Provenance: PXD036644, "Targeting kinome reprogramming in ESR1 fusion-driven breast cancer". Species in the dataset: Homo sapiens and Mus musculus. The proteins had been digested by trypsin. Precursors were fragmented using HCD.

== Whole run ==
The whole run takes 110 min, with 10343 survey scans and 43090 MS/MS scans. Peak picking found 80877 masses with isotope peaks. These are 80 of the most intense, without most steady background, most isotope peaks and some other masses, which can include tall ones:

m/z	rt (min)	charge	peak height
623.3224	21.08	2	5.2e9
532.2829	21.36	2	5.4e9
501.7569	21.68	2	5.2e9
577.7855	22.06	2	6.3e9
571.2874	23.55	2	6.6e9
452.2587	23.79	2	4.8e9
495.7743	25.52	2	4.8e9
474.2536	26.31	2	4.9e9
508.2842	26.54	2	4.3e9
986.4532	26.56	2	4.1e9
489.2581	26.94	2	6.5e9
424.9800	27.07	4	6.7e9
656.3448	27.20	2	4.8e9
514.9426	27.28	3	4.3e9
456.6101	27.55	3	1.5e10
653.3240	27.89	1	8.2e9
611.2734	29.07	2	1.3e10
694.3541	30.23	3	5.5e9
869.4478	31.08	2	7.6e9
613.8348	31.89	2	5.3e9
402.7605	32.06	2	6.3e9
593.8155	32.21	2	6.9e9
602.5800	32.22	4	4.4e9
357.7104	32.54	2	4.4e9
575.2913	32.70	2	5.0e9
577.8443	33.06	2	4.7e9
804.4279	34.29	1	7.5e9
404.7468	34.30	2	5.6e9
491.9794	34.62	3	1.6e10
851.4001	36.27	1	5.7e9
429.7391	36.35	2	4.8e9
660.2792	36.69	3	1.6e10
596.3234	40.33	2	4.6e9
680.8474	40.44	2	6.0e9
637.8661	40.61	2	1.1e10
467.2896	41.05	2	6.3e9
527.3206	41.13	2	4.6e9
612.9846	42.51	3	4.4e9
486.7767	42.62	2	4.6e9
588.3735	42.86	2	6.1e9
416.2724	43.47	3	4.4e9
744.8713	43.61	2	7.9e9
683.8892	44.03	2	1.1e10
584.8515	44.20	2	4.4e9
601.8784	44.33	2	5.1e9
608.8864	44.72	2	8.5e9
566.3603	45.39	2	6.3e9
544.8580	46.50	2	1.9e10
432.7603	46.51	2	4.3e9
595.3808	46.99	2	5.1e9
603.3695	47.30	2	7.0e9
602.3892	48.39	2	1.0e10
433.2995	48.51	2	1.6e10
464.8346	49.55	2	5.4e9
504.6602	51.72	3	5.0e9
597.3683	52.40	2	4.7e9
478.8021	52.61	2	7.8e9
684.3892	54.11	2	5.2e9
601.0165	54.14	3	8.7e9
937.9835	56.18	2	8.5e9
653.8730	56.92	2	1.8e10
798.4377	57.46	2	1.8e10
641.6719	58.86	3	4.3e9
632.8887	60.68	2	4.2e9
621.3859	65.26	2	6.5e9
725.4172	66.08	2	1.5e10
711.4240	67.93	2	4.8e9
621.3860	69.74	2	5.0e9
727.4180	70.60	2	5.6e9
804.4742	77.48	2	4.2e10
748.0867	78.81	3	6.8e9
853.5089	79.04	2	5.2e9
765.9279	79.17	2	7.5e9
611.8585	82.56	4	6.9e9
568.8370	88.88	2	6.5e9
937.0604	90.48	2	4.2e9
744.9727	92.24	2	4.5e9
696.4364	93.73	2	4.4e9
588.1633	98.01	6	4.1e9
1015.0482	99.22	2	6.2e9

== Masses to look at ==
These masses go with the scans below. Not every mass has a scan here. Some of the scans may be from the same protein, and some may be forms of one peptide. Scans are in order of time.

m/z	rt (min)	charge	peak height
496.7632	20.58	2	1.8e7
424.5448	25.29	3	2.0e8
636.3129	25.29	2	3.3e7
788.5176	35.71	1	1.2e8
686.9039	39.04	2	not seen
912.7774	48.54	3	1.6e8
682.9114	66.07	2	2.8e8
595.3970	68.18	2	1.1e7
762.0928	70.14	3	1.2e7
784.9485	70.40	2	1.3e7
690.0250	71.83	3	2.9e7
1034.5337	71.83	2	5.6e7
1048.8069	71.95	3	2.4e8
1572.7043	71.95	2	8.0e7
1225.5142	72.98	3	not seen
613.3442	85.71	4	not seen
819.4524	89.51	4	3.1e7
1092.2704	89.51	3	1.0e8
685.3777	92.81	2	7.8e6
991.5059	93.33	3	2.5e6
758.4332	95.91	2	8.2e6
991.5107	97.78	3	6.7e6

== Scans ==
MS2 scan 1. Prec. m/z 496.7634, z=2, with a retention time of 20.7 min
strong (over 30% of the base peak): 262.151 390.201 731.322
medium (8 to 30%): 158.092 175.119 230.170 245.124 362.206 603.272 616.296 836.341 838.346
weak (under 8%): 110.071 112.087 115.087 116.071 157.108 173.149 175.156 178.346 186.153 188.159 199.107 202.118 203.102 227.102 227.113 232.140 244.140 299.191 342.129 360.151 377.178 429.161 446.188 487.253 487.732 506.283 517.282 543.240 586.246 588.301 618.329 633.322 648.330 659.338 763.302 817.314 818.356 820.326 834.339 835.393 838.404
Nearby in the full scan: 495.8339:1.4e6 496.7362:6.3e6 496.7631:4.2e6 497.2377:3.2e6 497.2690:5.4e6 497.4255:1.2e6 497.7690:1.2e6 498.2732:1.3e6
Interpretation: [TMT6plex]-DTATAER (prob. 90%)
Protein: Intermembrane lipid transfer protein VPS13C (VPS13C, Q709C8, Homo sapiens)
Peak annotations:
- immonium R-NH3, 112.087
- y1-H2O, 157.108
- y1-NH3, 158.092
- y1, 175.119
- intact tag, 230.170
- b3, 517.282
- b4, 618.329
- y6, 648.330

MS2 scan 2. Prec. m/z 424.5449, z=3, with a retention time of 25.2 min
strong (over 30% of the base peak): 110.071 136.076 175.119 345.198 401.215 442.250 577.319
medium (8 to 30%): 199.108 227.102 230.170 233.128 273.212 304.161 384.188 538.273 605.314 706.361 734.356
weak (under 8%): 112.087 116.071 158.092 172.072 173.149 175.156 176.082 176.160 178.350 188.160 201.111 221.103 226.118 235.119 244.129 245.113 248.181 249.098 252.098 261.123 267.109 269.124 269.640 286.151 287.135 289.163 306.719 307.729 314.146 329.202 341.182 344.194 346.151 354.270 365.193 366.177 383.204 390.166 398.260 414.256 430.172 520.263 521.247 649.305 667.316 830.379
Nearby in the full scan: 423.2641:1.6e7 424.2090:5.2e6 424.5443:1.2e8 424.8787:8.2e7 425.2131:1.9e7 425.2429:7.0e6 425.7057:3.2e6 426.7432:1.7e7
Interpretation: [TMT6plex]-DPYEHPER (prob. 99%)
Protein: Tyrosine-protein phosphatase non-receptor type 23 (PTPN23, Q9H3S7, Homo sapiens)
Peak annotations:
- immonium H, 110.071
- immonium R-NH3, 112.087
- immonium Y, 136.076
- y1-NH3, 158.092
- y1, 175.119
- int. PE-CO, 199.108
- y3²⁺, 201.111
- int. PE, 227.102
- intact tag, 230.170
- int. PY-CO, 233.128
- int. HP, 235.119
- int. EH-H2O, 249.098
- int. PY, 261.123
- int. EH, 267.109
- y4²⁺, 269.640
- y2-H2O, 286.151
- y2-NH3, 287.135
- y2, 304.161
- b1, 345.198
- y3-H2O, 383.204
- y3-NH3, 384.188
- int. PYE, 390.166
- y3, 401.215
- a2, 414.256
- int. YEH, 430.172
- b2, 442.250
- y4-H2O, 520.263
- y4-NH3, 521.247
- y4, 538.273
- a3, 577.319
- b3, 605.314
- y5-H2O, 649.305
- y5, 667.316
- a4, 706.361
- b4, 734.356
- y6, 830.379

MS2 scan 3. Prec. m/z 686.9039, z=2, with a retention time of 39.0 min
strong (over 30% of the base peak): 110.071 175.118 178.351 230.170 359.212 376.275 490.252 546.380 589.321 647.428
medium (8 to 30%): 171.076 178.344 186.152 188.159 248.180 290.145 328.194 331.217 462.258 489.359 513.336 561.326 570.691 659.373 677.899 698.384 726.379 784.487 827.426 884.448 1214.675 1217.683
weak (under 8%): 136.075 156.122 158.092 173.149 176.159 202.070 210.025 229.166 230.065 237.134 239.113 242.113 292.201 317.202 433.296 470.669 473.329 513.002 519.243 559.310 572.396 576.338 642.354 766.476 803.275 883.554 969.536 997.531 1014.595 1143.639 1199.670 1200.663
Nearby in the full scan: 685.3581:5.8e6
Interpretation: [TMT6plex]-EMVHTGLK[TMT6plex] (prob. 99%)
Protein: Adenylyl cyclase-associated protein 1 (Cap1, P40124, Mus musculus)
Peak annotations:
- immonium H, 110.071
- intact tag, 230.170
- int. VH, 237.134
- int. HT, 239.113
- a1, 331.217
- b1, 359.212
- y1, 376.275
- a2, 462.258
- y2, 489.359
- b2, 490.252
- y3, 546.380
- a3, 561.326
- b3, 589.321
- y4, 647.428
- precursor-H2O²⁺, 677.899
- a4, 698.384
- b4, 726.379
- y5-H2O, 766.476
- y5, 784.487
- b5, 827.426
- y6, 883.554
- b6, 884.448
- a7, 969.536
- b7, 997.531
- y7, 1014.595

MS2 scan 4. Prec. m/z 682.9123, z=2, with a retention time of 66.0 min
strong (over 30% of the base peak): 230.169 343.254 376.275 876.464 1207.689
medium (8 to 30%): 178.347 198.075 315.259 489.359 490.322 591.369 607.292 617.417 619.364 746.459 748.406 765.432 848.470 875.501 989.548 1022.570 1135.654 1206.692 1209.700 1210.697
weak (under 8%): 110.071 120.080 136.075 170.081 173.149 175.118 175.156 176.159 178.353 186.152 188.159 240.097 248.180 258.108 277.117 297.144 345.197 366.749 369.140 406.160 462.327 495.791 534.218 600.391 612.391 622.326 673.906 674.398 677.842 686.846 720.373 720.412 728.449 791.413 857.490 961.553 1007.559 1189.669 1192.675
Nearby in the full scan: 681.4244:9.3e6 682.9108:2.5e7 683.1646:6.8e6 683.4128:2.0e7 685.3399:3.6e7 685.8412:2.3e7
Interpretation: [TMT6plex]-LFEEQLK[TMT6plex] (prob. 99%)
Protein: Tyrosine-protein phosphatase non-receptor type 23 (PTPN23, Q9H3S7, Homo sapiens)
Peak annotations:
- immonium F, 120.080
- intact tag, 230.169
- int. EQ-H2O, 240.097
- int. EQ, 258.108
- int. FE, 277.117
- a1, 315.259
- b1, 343.254
- y1, 376.275
- int. FEE, 406.160
- a2, 462.327
- y2, 489.359
- b2, 490.322
- int. FEEQ, 534.218
- a3, 591.369
- y3-NH3, 600.391
- y3, 617.417
- b3, 619.364
- precursor-H2O²⁺, 673.906
- precursor-NH3²⁺, 674.398
- a4, 720.412
- y4-H2O, 728.449
- y4, 746.459
- b4, 748.406
- a5, 848.470
- y5-H2O, 857.490
- y5, 875.501
- b5, 876.464
- a6, 961.553
- b6, 989.548
- y6, 1022.570

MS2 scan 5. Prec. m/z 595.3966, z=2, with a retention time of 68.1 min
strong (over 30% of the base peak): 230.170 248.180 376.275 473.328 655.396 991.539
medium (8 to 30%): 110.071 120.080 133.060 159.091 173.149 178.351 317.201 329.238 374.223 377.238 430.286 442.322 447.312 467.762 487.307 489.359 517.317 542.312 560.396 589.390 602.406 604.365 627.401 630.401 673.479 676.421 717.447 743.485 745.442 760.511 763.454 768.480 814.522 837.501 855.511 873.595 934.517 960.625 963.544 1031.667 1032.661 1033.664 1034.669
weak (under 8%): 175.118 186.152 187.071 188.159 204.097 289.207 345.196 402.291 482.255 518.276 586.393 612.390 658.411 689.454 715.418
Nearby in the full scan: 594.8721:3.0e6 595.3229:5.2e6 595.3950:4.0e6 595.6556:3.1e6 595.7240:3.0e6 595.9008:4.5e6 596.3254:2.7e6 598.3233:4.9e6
Interpretation: [TMT6plex]-SLSLLAK[TMT6plex] (prob. 85%) or [TMT6plex]-SLSILAK[TMT6plex] (prob. 10%)
Leucine and isoleucine cannot be told apart here.
Protein: Protein diaphanous homolog 3 (DIAPH3, Q9NSV4, Homo sapiens) (or a close relative)
Peak annotations, taking the likeliest candidate:
- intact tag, 230.170
- a1, 289.207
- b1, 317.201
- y1, 376.275
- a2, 402.291
- b2, 430.286
- y2, 447.312
- b3, 517.317
- y3, 560.396
- precursor-H2O²⁺, 586.393
- a4, 602.406
- b4-H2O, 612.390
- b4, 630.401
- y4, 673.479
- b5, 743.485
- y5, 760.511
- b6, 814.522
- y6, 873.595

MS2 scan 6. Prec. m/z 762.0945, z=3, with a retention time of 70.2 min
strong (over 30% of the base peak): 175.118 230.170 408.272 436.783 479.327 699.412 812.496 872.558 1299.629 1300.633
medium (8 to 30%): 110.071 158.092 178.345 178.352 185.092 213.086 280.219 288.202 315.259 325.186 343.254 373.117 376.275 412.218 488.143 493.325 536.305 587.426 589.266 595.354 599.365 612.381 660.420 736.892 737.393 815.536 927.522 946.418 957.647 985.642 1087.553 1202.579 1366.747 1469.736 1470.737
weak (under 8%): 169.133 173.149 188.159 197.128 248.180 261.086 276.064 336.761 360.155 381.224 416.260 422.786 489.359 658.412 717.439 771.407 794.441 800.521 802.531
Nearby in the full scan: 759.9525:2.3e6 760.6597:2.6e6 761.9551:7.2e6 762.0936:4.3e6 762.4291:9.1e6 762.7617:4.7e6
Interpretation: [TMT6plex]-K[TMT6plex]LDGIPDC[Carbamidomethyl]DISPVQIR (prob. 99%)
Protein: Protein MIS12 homolog (MIS12, Q9H081, Homo sapiens)
Peak annotations:
- y1-NH3, 158.092
- int. PV-CO, 169.133
- y1, 175.118
- int. SP, 185.092
- int. PV, 197.128
- int. PD, 213.086
- intact tag, 230.170
- int. DC[Carbamidomethyl], 276.064
- y2, 288.202
- int. PVQ, 325.186
- int. PDC[Carbamidomethyl], 373.117
- b3²⁺, 408.272
- int. SPVQ, 412.218
- y3, 416.260
- b4²⁺, 436.783
- int. PDC[Carbamidomethyl]D, 488.143
- b5²⁺, 493.325
- b1, 587.426
- y5-NH3, 595.354
- b7²⁺, 599.365
- y5, 612.381
- y6, 699.412
- b9²⁺, 736.892
- b9²⁺ isotope, 737.393
- y7, 812.496
- b3, 815.536
- b4, 872.558
- y8, 927.522
- a5, 957.647
- b5, 985.642
- y9, 1087.553
- y10, 1202.579
- y11, 1299.629
- y11 isotope, 1300.633
- y13, 1469.736
- y13 isotope, 1470.737

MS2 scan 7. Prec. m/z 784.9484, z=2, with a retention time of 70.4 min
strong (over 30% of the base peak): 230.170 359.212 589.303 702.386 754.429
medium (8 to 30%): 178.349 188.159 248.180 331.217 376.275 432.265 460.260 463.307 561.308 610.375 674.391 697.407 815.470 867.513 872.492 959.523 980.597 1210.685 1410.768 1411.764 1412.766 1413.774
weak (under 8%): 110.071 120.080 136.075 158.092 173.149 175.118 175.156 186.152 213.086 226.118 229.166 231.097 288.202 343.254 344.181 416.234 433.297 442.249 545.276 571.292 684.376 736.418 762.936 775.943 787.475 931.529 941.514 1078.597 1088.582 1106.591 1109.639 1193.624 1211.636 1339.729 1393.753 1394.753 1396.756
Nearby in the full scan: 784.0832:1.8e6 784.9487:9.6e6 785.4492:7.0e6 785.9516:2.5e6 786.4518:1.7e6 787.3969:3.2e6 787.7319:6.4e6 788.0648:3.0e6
Interpretation: [TMT6plex]-ETELLGSFSK[TMT6plex] (prob. 99%)
Protein: Protein diaphanous homolog 3 (DIAPH3, Q9NSV4, Homo sapiens)
Peak annotations:
- immonium F, 120.080
- int. TE-H2O, 213.086
- intact tag, 230.170
- int. TE, 231.097
- a1, 331.217
- int. TEL, 344.181
- b1, 359.212
- y1, 376.275
- a2, 432.265
- b2-H2O, 442.249
- b2, 460.260
- y2, 463.307
- a3, 561.308
- b3-H2O, 571.292
- b3, 589.303
- y3, 610.375
- a4, 674.391
- b4-H2O, 684.376
- y4, 697.407
- b4, 702.386
- y5-H2O, 736.418
- y5, 754.429
- precursor-H2O²⁺, 775.943
- a5, 787.475
- b5, 815.470
- y6, 867.513
- b6, 872.492
- a7, 931.529
- b7-H2O, 941.514
- b7, 959.523
- y7, 980.597
- a8, 1078.597
- b8-H2O, 1088.582
- b8, 1106.591
- y8, 1109.639
- b9, 1193.624
- y9, 1210.685

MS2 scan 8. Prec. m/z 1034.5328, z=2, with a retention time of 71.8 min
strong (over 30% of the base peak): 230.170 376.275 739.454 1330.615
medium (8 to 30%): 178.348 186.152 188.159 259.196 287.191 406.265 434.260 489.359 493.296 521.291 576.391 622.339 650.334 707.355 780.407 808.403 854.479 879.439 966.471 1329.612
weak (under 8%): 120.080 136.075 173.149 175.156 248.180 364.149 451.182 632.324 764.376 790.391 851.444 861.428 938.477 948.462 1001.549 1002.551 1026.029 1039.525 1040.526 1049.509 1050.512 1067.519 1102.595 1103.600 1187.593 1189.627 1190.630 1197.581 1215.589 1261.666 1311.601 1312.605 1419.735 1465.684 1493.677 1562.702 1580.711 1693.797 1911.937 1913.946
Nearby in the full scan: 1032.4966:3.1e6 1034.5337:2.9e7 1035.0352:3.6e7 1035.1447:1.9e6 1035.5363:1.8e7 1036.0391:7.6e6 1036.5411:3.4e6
Interpretation: [TMT6plex]-GFSEGTASTFDYSLK[TMT6plex] (prob. 99%)
Protein: Intermembrane lipid transfer protein VPS13C (VPS13C, Q709C8, Homo sapiens)
Peak annotations:
- immonium F, 120.080
- immonium Y, 136.075
- intact tag, 230.170
- a1, 259.196
- b1, 287.191
- int. FSE, 364.149
- y1, 376.275
- a2, 406.265
- b2, 434.260
- int. STFD, 451.182
- y2, 489.359
- a3, 493.296
- b3, 521.291
- y3, 576.391
- a4, 622.339
- b4-H2O, 632.324
- b4, 650.334
- b5, 707.355
- y4, 739.454
- a6, 780.407
- b6-H2O, 790.391
- b6, 808.403
- a7, 851.444
- y5, 854.479
- b7-H2O, 861.428
- b7, 879.439
- a8, 938.477
- b8-H2O, 948.462
- b8, 966.471
- y6, 1001.549
- y6 isotope, 1002.551
- precursor-NH3²⁺, 1026.029
- a9, 1039.525
- a9 isotope, 1040.526
- b9-H2O, 1049.509
- b9-H2O isotope, 1050.512
- b9, 1067.519
- y7, 1102.595
- y7 isotope, 1103.600
- y8, 1189.627
- y8 isotope, 1190.630
- b11-H2O, 1311.601
- b11, 1329.612

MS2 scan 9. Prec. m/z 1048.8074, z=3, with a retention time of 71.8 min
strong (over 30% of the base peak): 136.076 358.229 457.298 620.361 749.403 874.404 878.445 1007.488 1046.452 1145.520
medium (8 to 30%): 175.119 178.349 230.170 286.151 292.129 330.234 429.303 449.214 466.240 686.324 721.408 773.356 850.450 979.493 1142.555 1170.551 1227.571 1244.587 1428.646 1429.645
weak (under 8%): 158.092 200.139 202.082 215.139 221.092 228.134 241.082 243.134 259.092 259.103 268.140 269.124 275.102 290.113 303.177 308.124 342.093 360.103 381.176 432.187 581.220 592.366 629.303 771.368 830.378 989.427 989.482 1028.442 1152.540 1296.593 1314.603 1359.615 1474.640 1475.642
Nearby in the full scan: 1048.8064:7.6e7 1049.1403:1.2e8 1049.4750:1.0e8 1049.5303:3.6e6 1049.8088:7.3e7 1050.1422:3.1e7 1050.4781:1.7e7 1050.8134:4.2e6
Interpretation: [TMT6plex]-QVYEEEYGSNLEDDVVGDTSGYYQR (prob. 99%)
Protein: Annexin A5 (Anxa5, P48036, Mus musculus)
Peak annotations:
- immonium Y, 136.076
- y1-NH3, 158.092
- y1, 175.119
- int. NL-CO, 200.139
- int. SN, 202.082
- int. LE-CO, 215.139
- int. YG, 221.092
- int. NL, 228.134
- intact tag, 230.170
- int. EE-H2O, 241.082
- int. LE, 243.134
- int. EE, 259.092
- int. GSN, 259.103
- y2-NH3, 286.151
- int. YGS-H2O, 290.113
- int. YQ, 292.129
- y2, 303.177
- int. YGS, 308.124
- a1, 330.234
- int. EDD-H2O, 342.093
- b1, 358.229
- int. EDD, 360.103
- a2, 429.303
- y3-NH3, 449.214
- b2, 457.298
- y3, 466.240
- a3, 592.366
- b3, 620.361
- y4, 629.303
- y5, 686.324
- a4, 721.408
- b4, 749.403
- y6, 773.356
- a5, 850.450
- y7, 874.404
- b5, 878.445
- a6, 979.493
- y8, 989.427
- b6-H2O, 989.482
- b6, 1007.488
- y9-H2O, 1028.442
- y9, 1046.452
- a7, 1142.555
- y10, 1145.520
- b7-H2O, 1152.540
- b7, 1170.551
- b8, 1227.571
- y11, 1244.587
- b9-H2O, 1296.593
- b9, 1314.603
- y12, 1359.615
- b10, 1428.646
- b10 isotope, 1429.645
- y13, 1474.640
- y13 isotope, 1475.642

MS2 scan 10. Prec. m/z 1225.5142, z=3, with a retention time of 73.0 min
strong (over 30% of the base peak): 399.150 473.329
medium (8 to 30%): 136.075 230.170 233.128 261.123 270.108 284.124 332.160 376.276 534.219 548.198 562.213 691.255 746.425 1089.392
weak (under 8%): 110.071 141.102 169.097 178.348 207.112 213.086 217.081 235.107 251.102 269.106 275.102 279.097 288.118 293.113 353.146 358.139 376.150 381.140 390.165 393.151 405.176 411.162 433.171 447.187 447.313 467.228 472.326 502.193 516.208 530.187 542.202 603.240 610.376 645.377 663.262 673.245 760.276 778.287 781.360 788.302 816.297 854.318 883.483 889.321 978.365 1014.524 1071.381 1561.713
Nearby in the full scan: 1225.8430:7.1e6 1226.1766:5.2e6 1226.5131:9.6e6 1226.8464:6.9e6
Interpretation: [Acetyl]-SYPADDYESEAAYDPYAYPGDYDMHTGDPK[TMT6plex] (prob. 90%)
Protein: Eukaryotic translation initiation factor 3 subunit L (Eif3l, Q8QZY1, Mus musculus)
Peak annotations:
- immonium H, 110.071
- immonium Y, 136.075
- int. PA-CO, 141.102
- int. PA, 169.097
- int. AY-CO, 207.112
- int. DP, 213.086
- int. ES, 217.081
- intact tag, 230.170
- int. YP-CO, 233.128
- int. AY, 235.107
- int. DY-CO, 251.102
- int. YP, 261.123
- int. MH, 269.106
- int. PGD, 270.108
- b2-H2O, 275.102
- int. DY, 279.097
- int. PAD, 284.124
- int. SEA, 288.118
- b2, 293.113
- int. YPA, 332.160
- int. YDP, 376.150
- y1, 376.276
- b3, 390.165
- int. PADD, 399.150
- int. HTGD, 411.162
- int. YPGD, 433.171
- int. YPAD, 447.187
- y2, 473.329
- int. PGDYD, 548.198
- int. PADDY, 562.213
- y4, 645.377
- a6, 663.262
- b6-H2O, 673.245
- b6, 691.255
- y5, 746.425
- y12²⁺, 781.360
- b7, 854.318
- y6, 883.483
- y7, 1014.524
- y12, 1561.713

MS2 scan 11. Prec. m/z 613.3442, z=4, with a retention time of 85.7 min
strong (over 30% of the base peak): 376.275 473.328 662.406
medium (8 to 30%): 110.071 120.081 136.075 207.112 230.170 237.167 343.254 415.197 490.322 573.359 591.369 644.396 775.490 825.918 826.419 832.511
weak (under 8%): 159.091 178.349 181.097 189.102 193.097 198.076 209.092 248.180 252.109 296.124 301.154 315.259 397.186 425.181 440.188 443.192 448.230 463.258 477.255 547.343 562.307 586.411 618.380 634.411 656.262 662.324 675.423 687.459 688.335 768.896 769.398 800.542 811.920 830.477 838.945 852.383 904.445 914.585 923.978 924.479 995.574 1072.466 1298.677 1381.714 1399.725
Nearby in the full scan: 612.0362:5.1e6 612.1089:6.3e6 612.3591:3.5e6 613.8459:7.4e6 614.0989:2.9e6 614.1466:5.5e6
Interpretation: [TMT6plex]-LFTAIGYSESTHNLTLPK[TMT6plex] (prob. 99%)
Protein: Intermembrane lipid transfer protein VPS13C (VPS13C, Q709C8, Homo sapiens)
Peak annotations:
- immonium H, 110.071
- immonium F, 120.081
- immonium Y, 136.075
- intact tag, 230.170
- y2²⁺, 237.167
- int. HN, 252.109
- a1, 315.259
- b1, 343.254
- y1, 376.275
- int. STHN, 440.188
- y2, 473.328
- b2, 490.322
- b3-H2O, 573.359
- y3, 586.411
- b3, 591.369
- a4, 634.411
- b4-H2O, 644.396
- b4, 662.406
- y4, 687.459
- b12²⁺, 768.896
- b12²⁺ isotope, 769.398
- b5, 775.490
- y5, 800.542
- b13²⁺, 825.918
- b13²⁺ isotope, 826.419
- b6, 832.511
- y6, 914.585
- b15-H2O²⁺, 923.978
- b15-NH3²⁺, 924.479
- b7, 995.574
- b10, 1298.677
- b11-H2O, 1381.714
- b11, 1399.725

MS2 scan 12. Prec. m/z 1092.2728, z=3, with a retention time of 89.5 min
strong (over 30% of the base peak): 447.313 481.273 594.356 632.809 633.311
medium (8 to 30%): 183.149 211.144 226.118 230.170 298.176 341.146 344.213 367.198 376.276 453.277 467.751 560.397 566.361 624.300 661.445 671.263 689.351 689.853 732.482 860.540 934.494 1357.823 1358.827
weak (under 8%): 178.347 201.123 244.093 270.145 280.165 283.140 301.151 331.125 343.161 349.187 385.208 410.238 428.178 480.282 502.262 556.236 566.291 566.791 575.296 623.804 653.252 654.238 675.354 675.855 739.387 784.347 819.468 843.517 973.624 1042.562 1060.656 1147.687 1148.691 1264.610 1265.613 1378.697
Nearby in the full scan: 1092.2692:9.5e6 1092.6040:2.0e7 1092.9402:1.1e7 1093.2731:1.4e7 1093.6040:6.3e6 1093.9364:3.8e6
Interpretation: [TMT6plex]-NHLPQDSQDLVLGGDVPISSIQATIAK[TMT6plex] (prob. 99%)
Protein: Tyrosine-protein phosphatase non-receptor type 23 (PTPN23, Q9H3S7, Homo sapiens)
Peak annotations:
- int. LP-CO, 183.149
- int. IS, 201.123
- int. LP, 211.144
- int. PQ, 226.118
- intact tag, 230.170
- int. QD, 244.093
- int. PIS-H2O, 280.165
- int. QAT-H2O, 283.140
- int. PIS, 298.176
- int. QAT, 301.151
- int. QDS, 331.125
- int. PQD, 341.146
- int. LGGD, 343.161
- b1, 344.213
- y1, 376.276
- int. PISS, 385.208
- b5²⁺, 410.238
- int. PQDS, 428.178
- y2, 447.313
- a2, 453.277
- b6²⁺, 467.751
- b2, 481.273
- b7-H2O²⁺, 502.262
- int. PQDSQ, 556.236
- y3, 560.397
- b8-H2O²⁺, 566.291
- a3, 566.361
- b8-H2O²⁺ isotope, 566.791
- b8²⁺, 575.296
- b3, 594.356
- b9-H2O²⁺, 623.804
- b9-NH3²⁺, 624.300
- b9²⁺, 632.809
- b9²⁺ isotope, 633.311
- y4, 661.445
- int. PQDSQD, 671.263
- b10²⁺, 689.351
- b10²⁺ isotope, 689.853
- y5, 732.482
- b5, 819.468
- y6-NH3, 843.517
- y6, 860.540
- b6, 934.494
- y7, 973.624
- y8, 1060.656
- y9, 1147.687
- y9 isotope, 1148.691
- b9, 1264.610
- b9 isotope, 1265.613
- y11, 1357.823
- y11 isotope, 1358.827

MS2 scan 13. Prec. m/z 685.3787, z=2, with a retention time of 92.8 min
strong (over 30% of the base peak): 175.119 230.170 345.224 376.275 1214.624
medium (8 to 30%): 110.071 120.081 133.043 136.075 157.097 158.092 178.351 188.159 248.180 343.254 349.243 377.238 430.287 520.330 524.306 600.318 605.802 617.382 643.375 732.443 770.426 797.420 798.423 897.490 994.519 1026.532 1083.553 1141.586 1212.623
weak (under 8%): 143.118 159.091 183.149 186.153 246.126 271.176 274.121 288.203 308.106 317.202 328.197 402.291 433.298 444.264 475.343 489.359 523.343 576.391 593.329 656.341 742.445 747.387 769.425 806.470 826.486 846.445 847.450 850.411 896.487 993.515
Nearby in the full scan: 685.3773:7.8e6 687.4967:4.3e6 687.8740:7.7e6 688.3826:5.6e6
Interpretation: [TMT6plex]-FFC[Carbamidomethyl]IVEGLR (prob. 99%)
Protein: Protein diaphanous homolog 3 (DIAPH3, Q9NSV4, Homo sapiens)
Peak annotations:
- immonium F, 120.081
- immonium C(cam), 133.043
- y1-NH3, 158.092
- y1, 175.119
- intact tag, 230.170
- y2-NH3, 271.176
- y2, 288.203
- y3-NH3, 328.197
- y3, 345.224
- a1, 349.243
- b1, 377.238
- b2, 524.306
- a3, 656.341
- a4, 769.425
- b4, 797.420
- y7, 846.445
- b5, 896.487
- y8, 993.515

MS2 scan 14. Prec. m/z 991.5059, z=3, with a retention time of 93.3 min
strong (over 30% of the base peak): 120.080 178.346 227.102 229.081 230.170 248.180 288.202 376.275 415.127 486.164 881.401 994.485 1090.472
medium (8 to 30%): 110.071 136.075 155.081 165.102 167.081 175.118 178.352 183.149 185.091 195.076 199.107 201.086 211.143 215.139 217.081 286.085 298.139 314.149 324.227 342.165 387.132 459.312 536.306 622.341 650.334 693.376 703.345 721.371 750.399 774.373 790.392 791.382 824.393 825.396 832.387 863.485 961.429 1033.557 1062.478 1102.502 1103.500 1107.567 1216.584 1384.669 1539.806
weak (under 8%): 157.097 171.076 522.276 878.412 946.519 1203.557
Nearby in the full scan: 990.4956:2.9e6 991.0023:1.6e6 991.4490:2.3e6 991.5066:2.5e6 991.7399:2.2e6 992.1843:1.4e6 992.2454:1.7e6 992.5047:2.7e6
Interpretation: [TMT6plex]-YEQAC[Carbamidomethyl]ILYNLGALHSM[Oxidation]LGAMDK[TMT6plex] (prob. 99%)
Protein: Tyrosine-protein phosphatase non-receptor type 23 (PTPN23, Q9H3S7, Homo sapiens)
Peak annotations:
- immonium H, 110.071
- immonium Y, 136.075
- intact tag, 230.170
- y1, 376.275
- b2, 522.276
- y3, 622.341
- b3, 650.334
- y4, 693.376
- b4, 721.371
- y5, 750.399
- y6, 863.485
- b5, 881.401
- y7-CH4SO, 946.519
- b6, 994.485
- y8-CH4SO, 1033.557
- b7, 1107.567
- b9, 1384.669

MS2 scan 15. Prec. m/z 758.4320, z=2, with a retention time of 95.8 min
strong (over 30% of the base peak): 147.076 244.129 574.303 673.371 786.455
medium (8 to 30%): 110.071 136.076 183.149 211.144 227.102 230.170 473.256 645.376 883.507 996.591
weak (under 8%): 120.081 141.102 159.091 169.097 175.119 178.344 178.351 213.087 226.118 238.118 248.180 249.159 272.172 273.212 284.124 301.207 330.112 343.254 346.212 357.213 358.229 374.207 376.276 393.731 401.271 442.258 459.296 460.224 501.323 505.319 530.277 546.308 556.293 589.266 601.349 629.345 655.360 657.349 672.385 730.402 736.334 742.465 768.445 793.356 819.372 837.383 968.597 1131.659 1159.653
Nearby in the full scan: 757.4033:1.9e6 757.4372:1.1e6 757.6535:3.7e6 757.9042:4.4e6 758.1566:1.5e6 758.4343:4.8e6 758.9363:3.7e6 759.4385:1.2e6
Interpretation: [TMT6plex]-AGDTVIPLYIPQ (prob. 99%)
Protein: Alcohol dehydrogenase class-3 (ADH5, P11766, Homo sapiens)
Peak annotations:
- immonium Y, 136.076
- y1, 147.076
- int. IP-CO, 183.149
- int. IP, 211.144
- y2-H2O, 226.118
- y2-NH3, 227.102
- intact tag, 230.170
- y2, 244.129
- a1, 273.212
- b1, 301.207
- y3, 357.213
- b2, 358.229
- int. PLY, 374.207
- b3, 473.256
- a4, 546.308
- b4-H2O, 556.293
- b4, 574.303
- a5, 645.376
- b5-H2O, 655.360
- b5, 673.371
- b6-H2O, 768.445
- b6, 786.455
- b7, 883.507
- a8, 968.597
- b8, 996.591
- a9, 1131.659
- b9, 1159.653

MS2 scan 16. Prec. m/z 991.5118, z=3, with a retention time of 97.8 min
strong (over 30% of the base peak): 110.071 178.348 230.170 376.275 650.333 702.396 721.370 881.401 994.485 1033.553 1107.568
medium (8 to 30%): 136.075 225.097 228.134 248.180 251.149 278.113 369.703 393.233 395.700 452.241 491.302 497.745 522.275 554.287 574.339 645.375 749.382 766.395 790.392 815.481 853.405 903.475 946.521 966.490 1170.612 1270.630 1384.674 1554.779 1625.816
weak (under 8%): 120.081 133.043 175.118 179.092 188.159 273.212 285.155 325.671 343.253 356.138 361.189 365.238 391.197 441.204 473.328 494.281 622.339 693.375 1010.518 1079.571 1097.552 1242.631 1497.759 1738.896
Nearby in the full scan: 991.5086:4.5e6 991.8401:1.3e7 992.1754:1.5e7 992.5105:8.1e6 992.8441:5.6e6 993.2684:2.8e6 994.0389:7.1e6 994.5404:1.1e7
The same precursor as scan 14, but 4 min later. Recurring here: scan 14's b4, b5, b6, b7, b9, y1, y3 and y4.
Interpretation: [TMT6plex]-YEQAC[Carbamidomethyl]ILYNLGALHSM[Oxidation]LGAMDK[TMT6plex] (prob. 80%) or [TMT6plex]-YEQAC[Carbamidomethyl]ILYNLGALHSMLGAM[Oxidation]DK[TMT6plex] (prob. 10%)
The peaks do not settle the modification site.
Protein: Tyrosine-protein phosphatase non-receptor type 23 (PTPN23, Q9H3S7, Homo sapiens)
Peak annotations, taking the likeliest candidate:
- immonium H, 110.071
- immonium C(cam), 133.043
- immonium Y, 136.075
- int. HS, 225.097
- int. NL, 228.134
- intact tag, 230.170
- int. LH, 251.149
- int. YN, 278.113
- int. NLG, 285.155
- a1, 365.238
- y1, 376.275
- int. LYN, 391.197
- b1, 393.233
- y2, 491.302
- a2, 494.281
- b2, 522.275
- y3, 622.339
- b3, 650.333
- y4, 693.375
- b4, 721.370
- a5, 853.405
- b5, 881.401
- y7-CH4SO, 946.521
- a6, 966.490
- b6, 994.485
- y7, 1010.518
- y8-CH4SO, 1033.553
- a7, 1079.571
- y8, 1097.552
- b7, 1107.568
- y9-CH4SO, 1170.612
- a8, 1242.631
- b8, 1270.630
- b9, 1384.674
- b10, 1497.759
- b11, 1554.779
- b12, 1625.816
- b13, 1738.896

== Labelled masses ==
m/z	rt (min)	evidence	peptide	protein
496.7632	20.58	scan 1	[TMT6plex]-DTATAER	VPS13C
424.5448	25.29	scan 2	[TMT6plex]-DPYEHPER	PTPN23
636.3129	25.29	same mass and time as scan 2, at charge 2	[TMT6plex]-DPYEHPER	PTPN23
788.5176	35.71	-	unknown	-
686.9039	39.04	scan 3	[TMT6plex]-EMVHTGLK[TMT6plex]	Cap1
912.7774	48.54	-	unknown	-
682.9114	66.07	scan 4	[TMT6plex]-LFEEQLK[TMT6plex]	PTPN23
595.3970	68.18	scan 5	[TMT6plex]-SLSLLAK[TMT6plex]	DIAPH3 (or a close relative)
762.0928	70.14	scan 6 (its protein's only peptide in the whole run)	[TMT6plex]-K[TMT6plex]LDGIPDC[Carbamidomethyl]DISPVQIR	MIS12 (rests on one peptide)
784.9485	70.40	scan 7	[TMT6plex]-ETELLGSFSK[TMT6plex]	DIAPH3
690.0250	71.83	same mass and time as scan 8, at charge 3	[TMT6plex]-GFSEGTASTFDYSLK[TMT6plex]	VPS13C
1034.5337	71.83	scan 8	[TMT6plex]-GFSEGTASTFDYSLK[TMT6plex]	VPS13C
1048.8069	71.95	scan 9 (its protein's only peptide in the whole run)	[TMT6plex]-QVYEEEYGSNLEDDVVGDTSGYYQR	Anxa5 (rests on one peptide)
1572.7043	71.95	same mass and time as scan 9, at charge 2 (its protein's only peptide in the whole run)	[TMT6plex]-QVYEEEYGSNLEDDVVGDTSGYYQR	Anxa5 (rests on one peptide)
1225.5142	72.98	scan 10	[Acetyl]-SYPADDYESEAAYDPYAYPGDYDMHTGDPK[TMT6plex]	Eif3l
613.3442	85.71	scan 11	[TMT6plex]-LFTAIGYSESTHNLTLPK[TMT6plex]	VPS13C
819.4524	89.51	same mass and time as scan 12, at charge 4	[TMT6plex]-NHLPQDSQDLVLGGDVPISSIQATIAK[TMT6plex]	PTPN23
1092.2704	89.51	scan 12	[TMT6plex]-NHLPQDSQDLVLGGDVPISSIQATIAK[TMT6plex]	PTPN23
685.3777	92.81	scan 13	[TMT6plex]-FFC[Carbamidomethyl]IVEGLR	DIAPH3
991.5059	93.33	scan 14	[TMT6plex]-YEQAC[Carbamidomethyl]ILYNLGALHSM[Oxidation]LGAMDK[TMT6plex]	PTPN23
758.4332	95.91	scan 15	[TMT6plex]-AGDTVIPLYIPQ	ADH5
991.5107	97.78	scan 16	[TMT6plex]-YEQAC[Carbamidomethyl]ILYNLGALHSM[Oxidation]LGAMDK[TMT6plex] (site uncertain)	PTPN23

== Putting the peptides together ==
- Scans 1, 8 and 11: 3 peptides of Intermembrane lipid transfer protein VPS13C (VPS13C, Q709C8, Homo sapiens). These scans cover residues 508-525, 2405-2419 and 3715-3721 of its 3753 residues.
- Scans 2, 4, 12, 14 and 16: 4 peptides of Tyrosine-protein phosphatase non-receptor type 23 (PTPN23, Q9H3S7, Homo sapiens). These scans cover residues 112-133, 601-607, 1163-1170 and 1478-1504 of its 1636 residues.
- Scans 5, 7 and 13: 3 peptides of Protein diaphanous homolog 3 (DIAPH3, Q9NSV4, Homo sapiens). These scans cover residues 269-275, 323-331 and 1167-1176 of its 1193 residues. 1 of the peptides could also come from a close relative.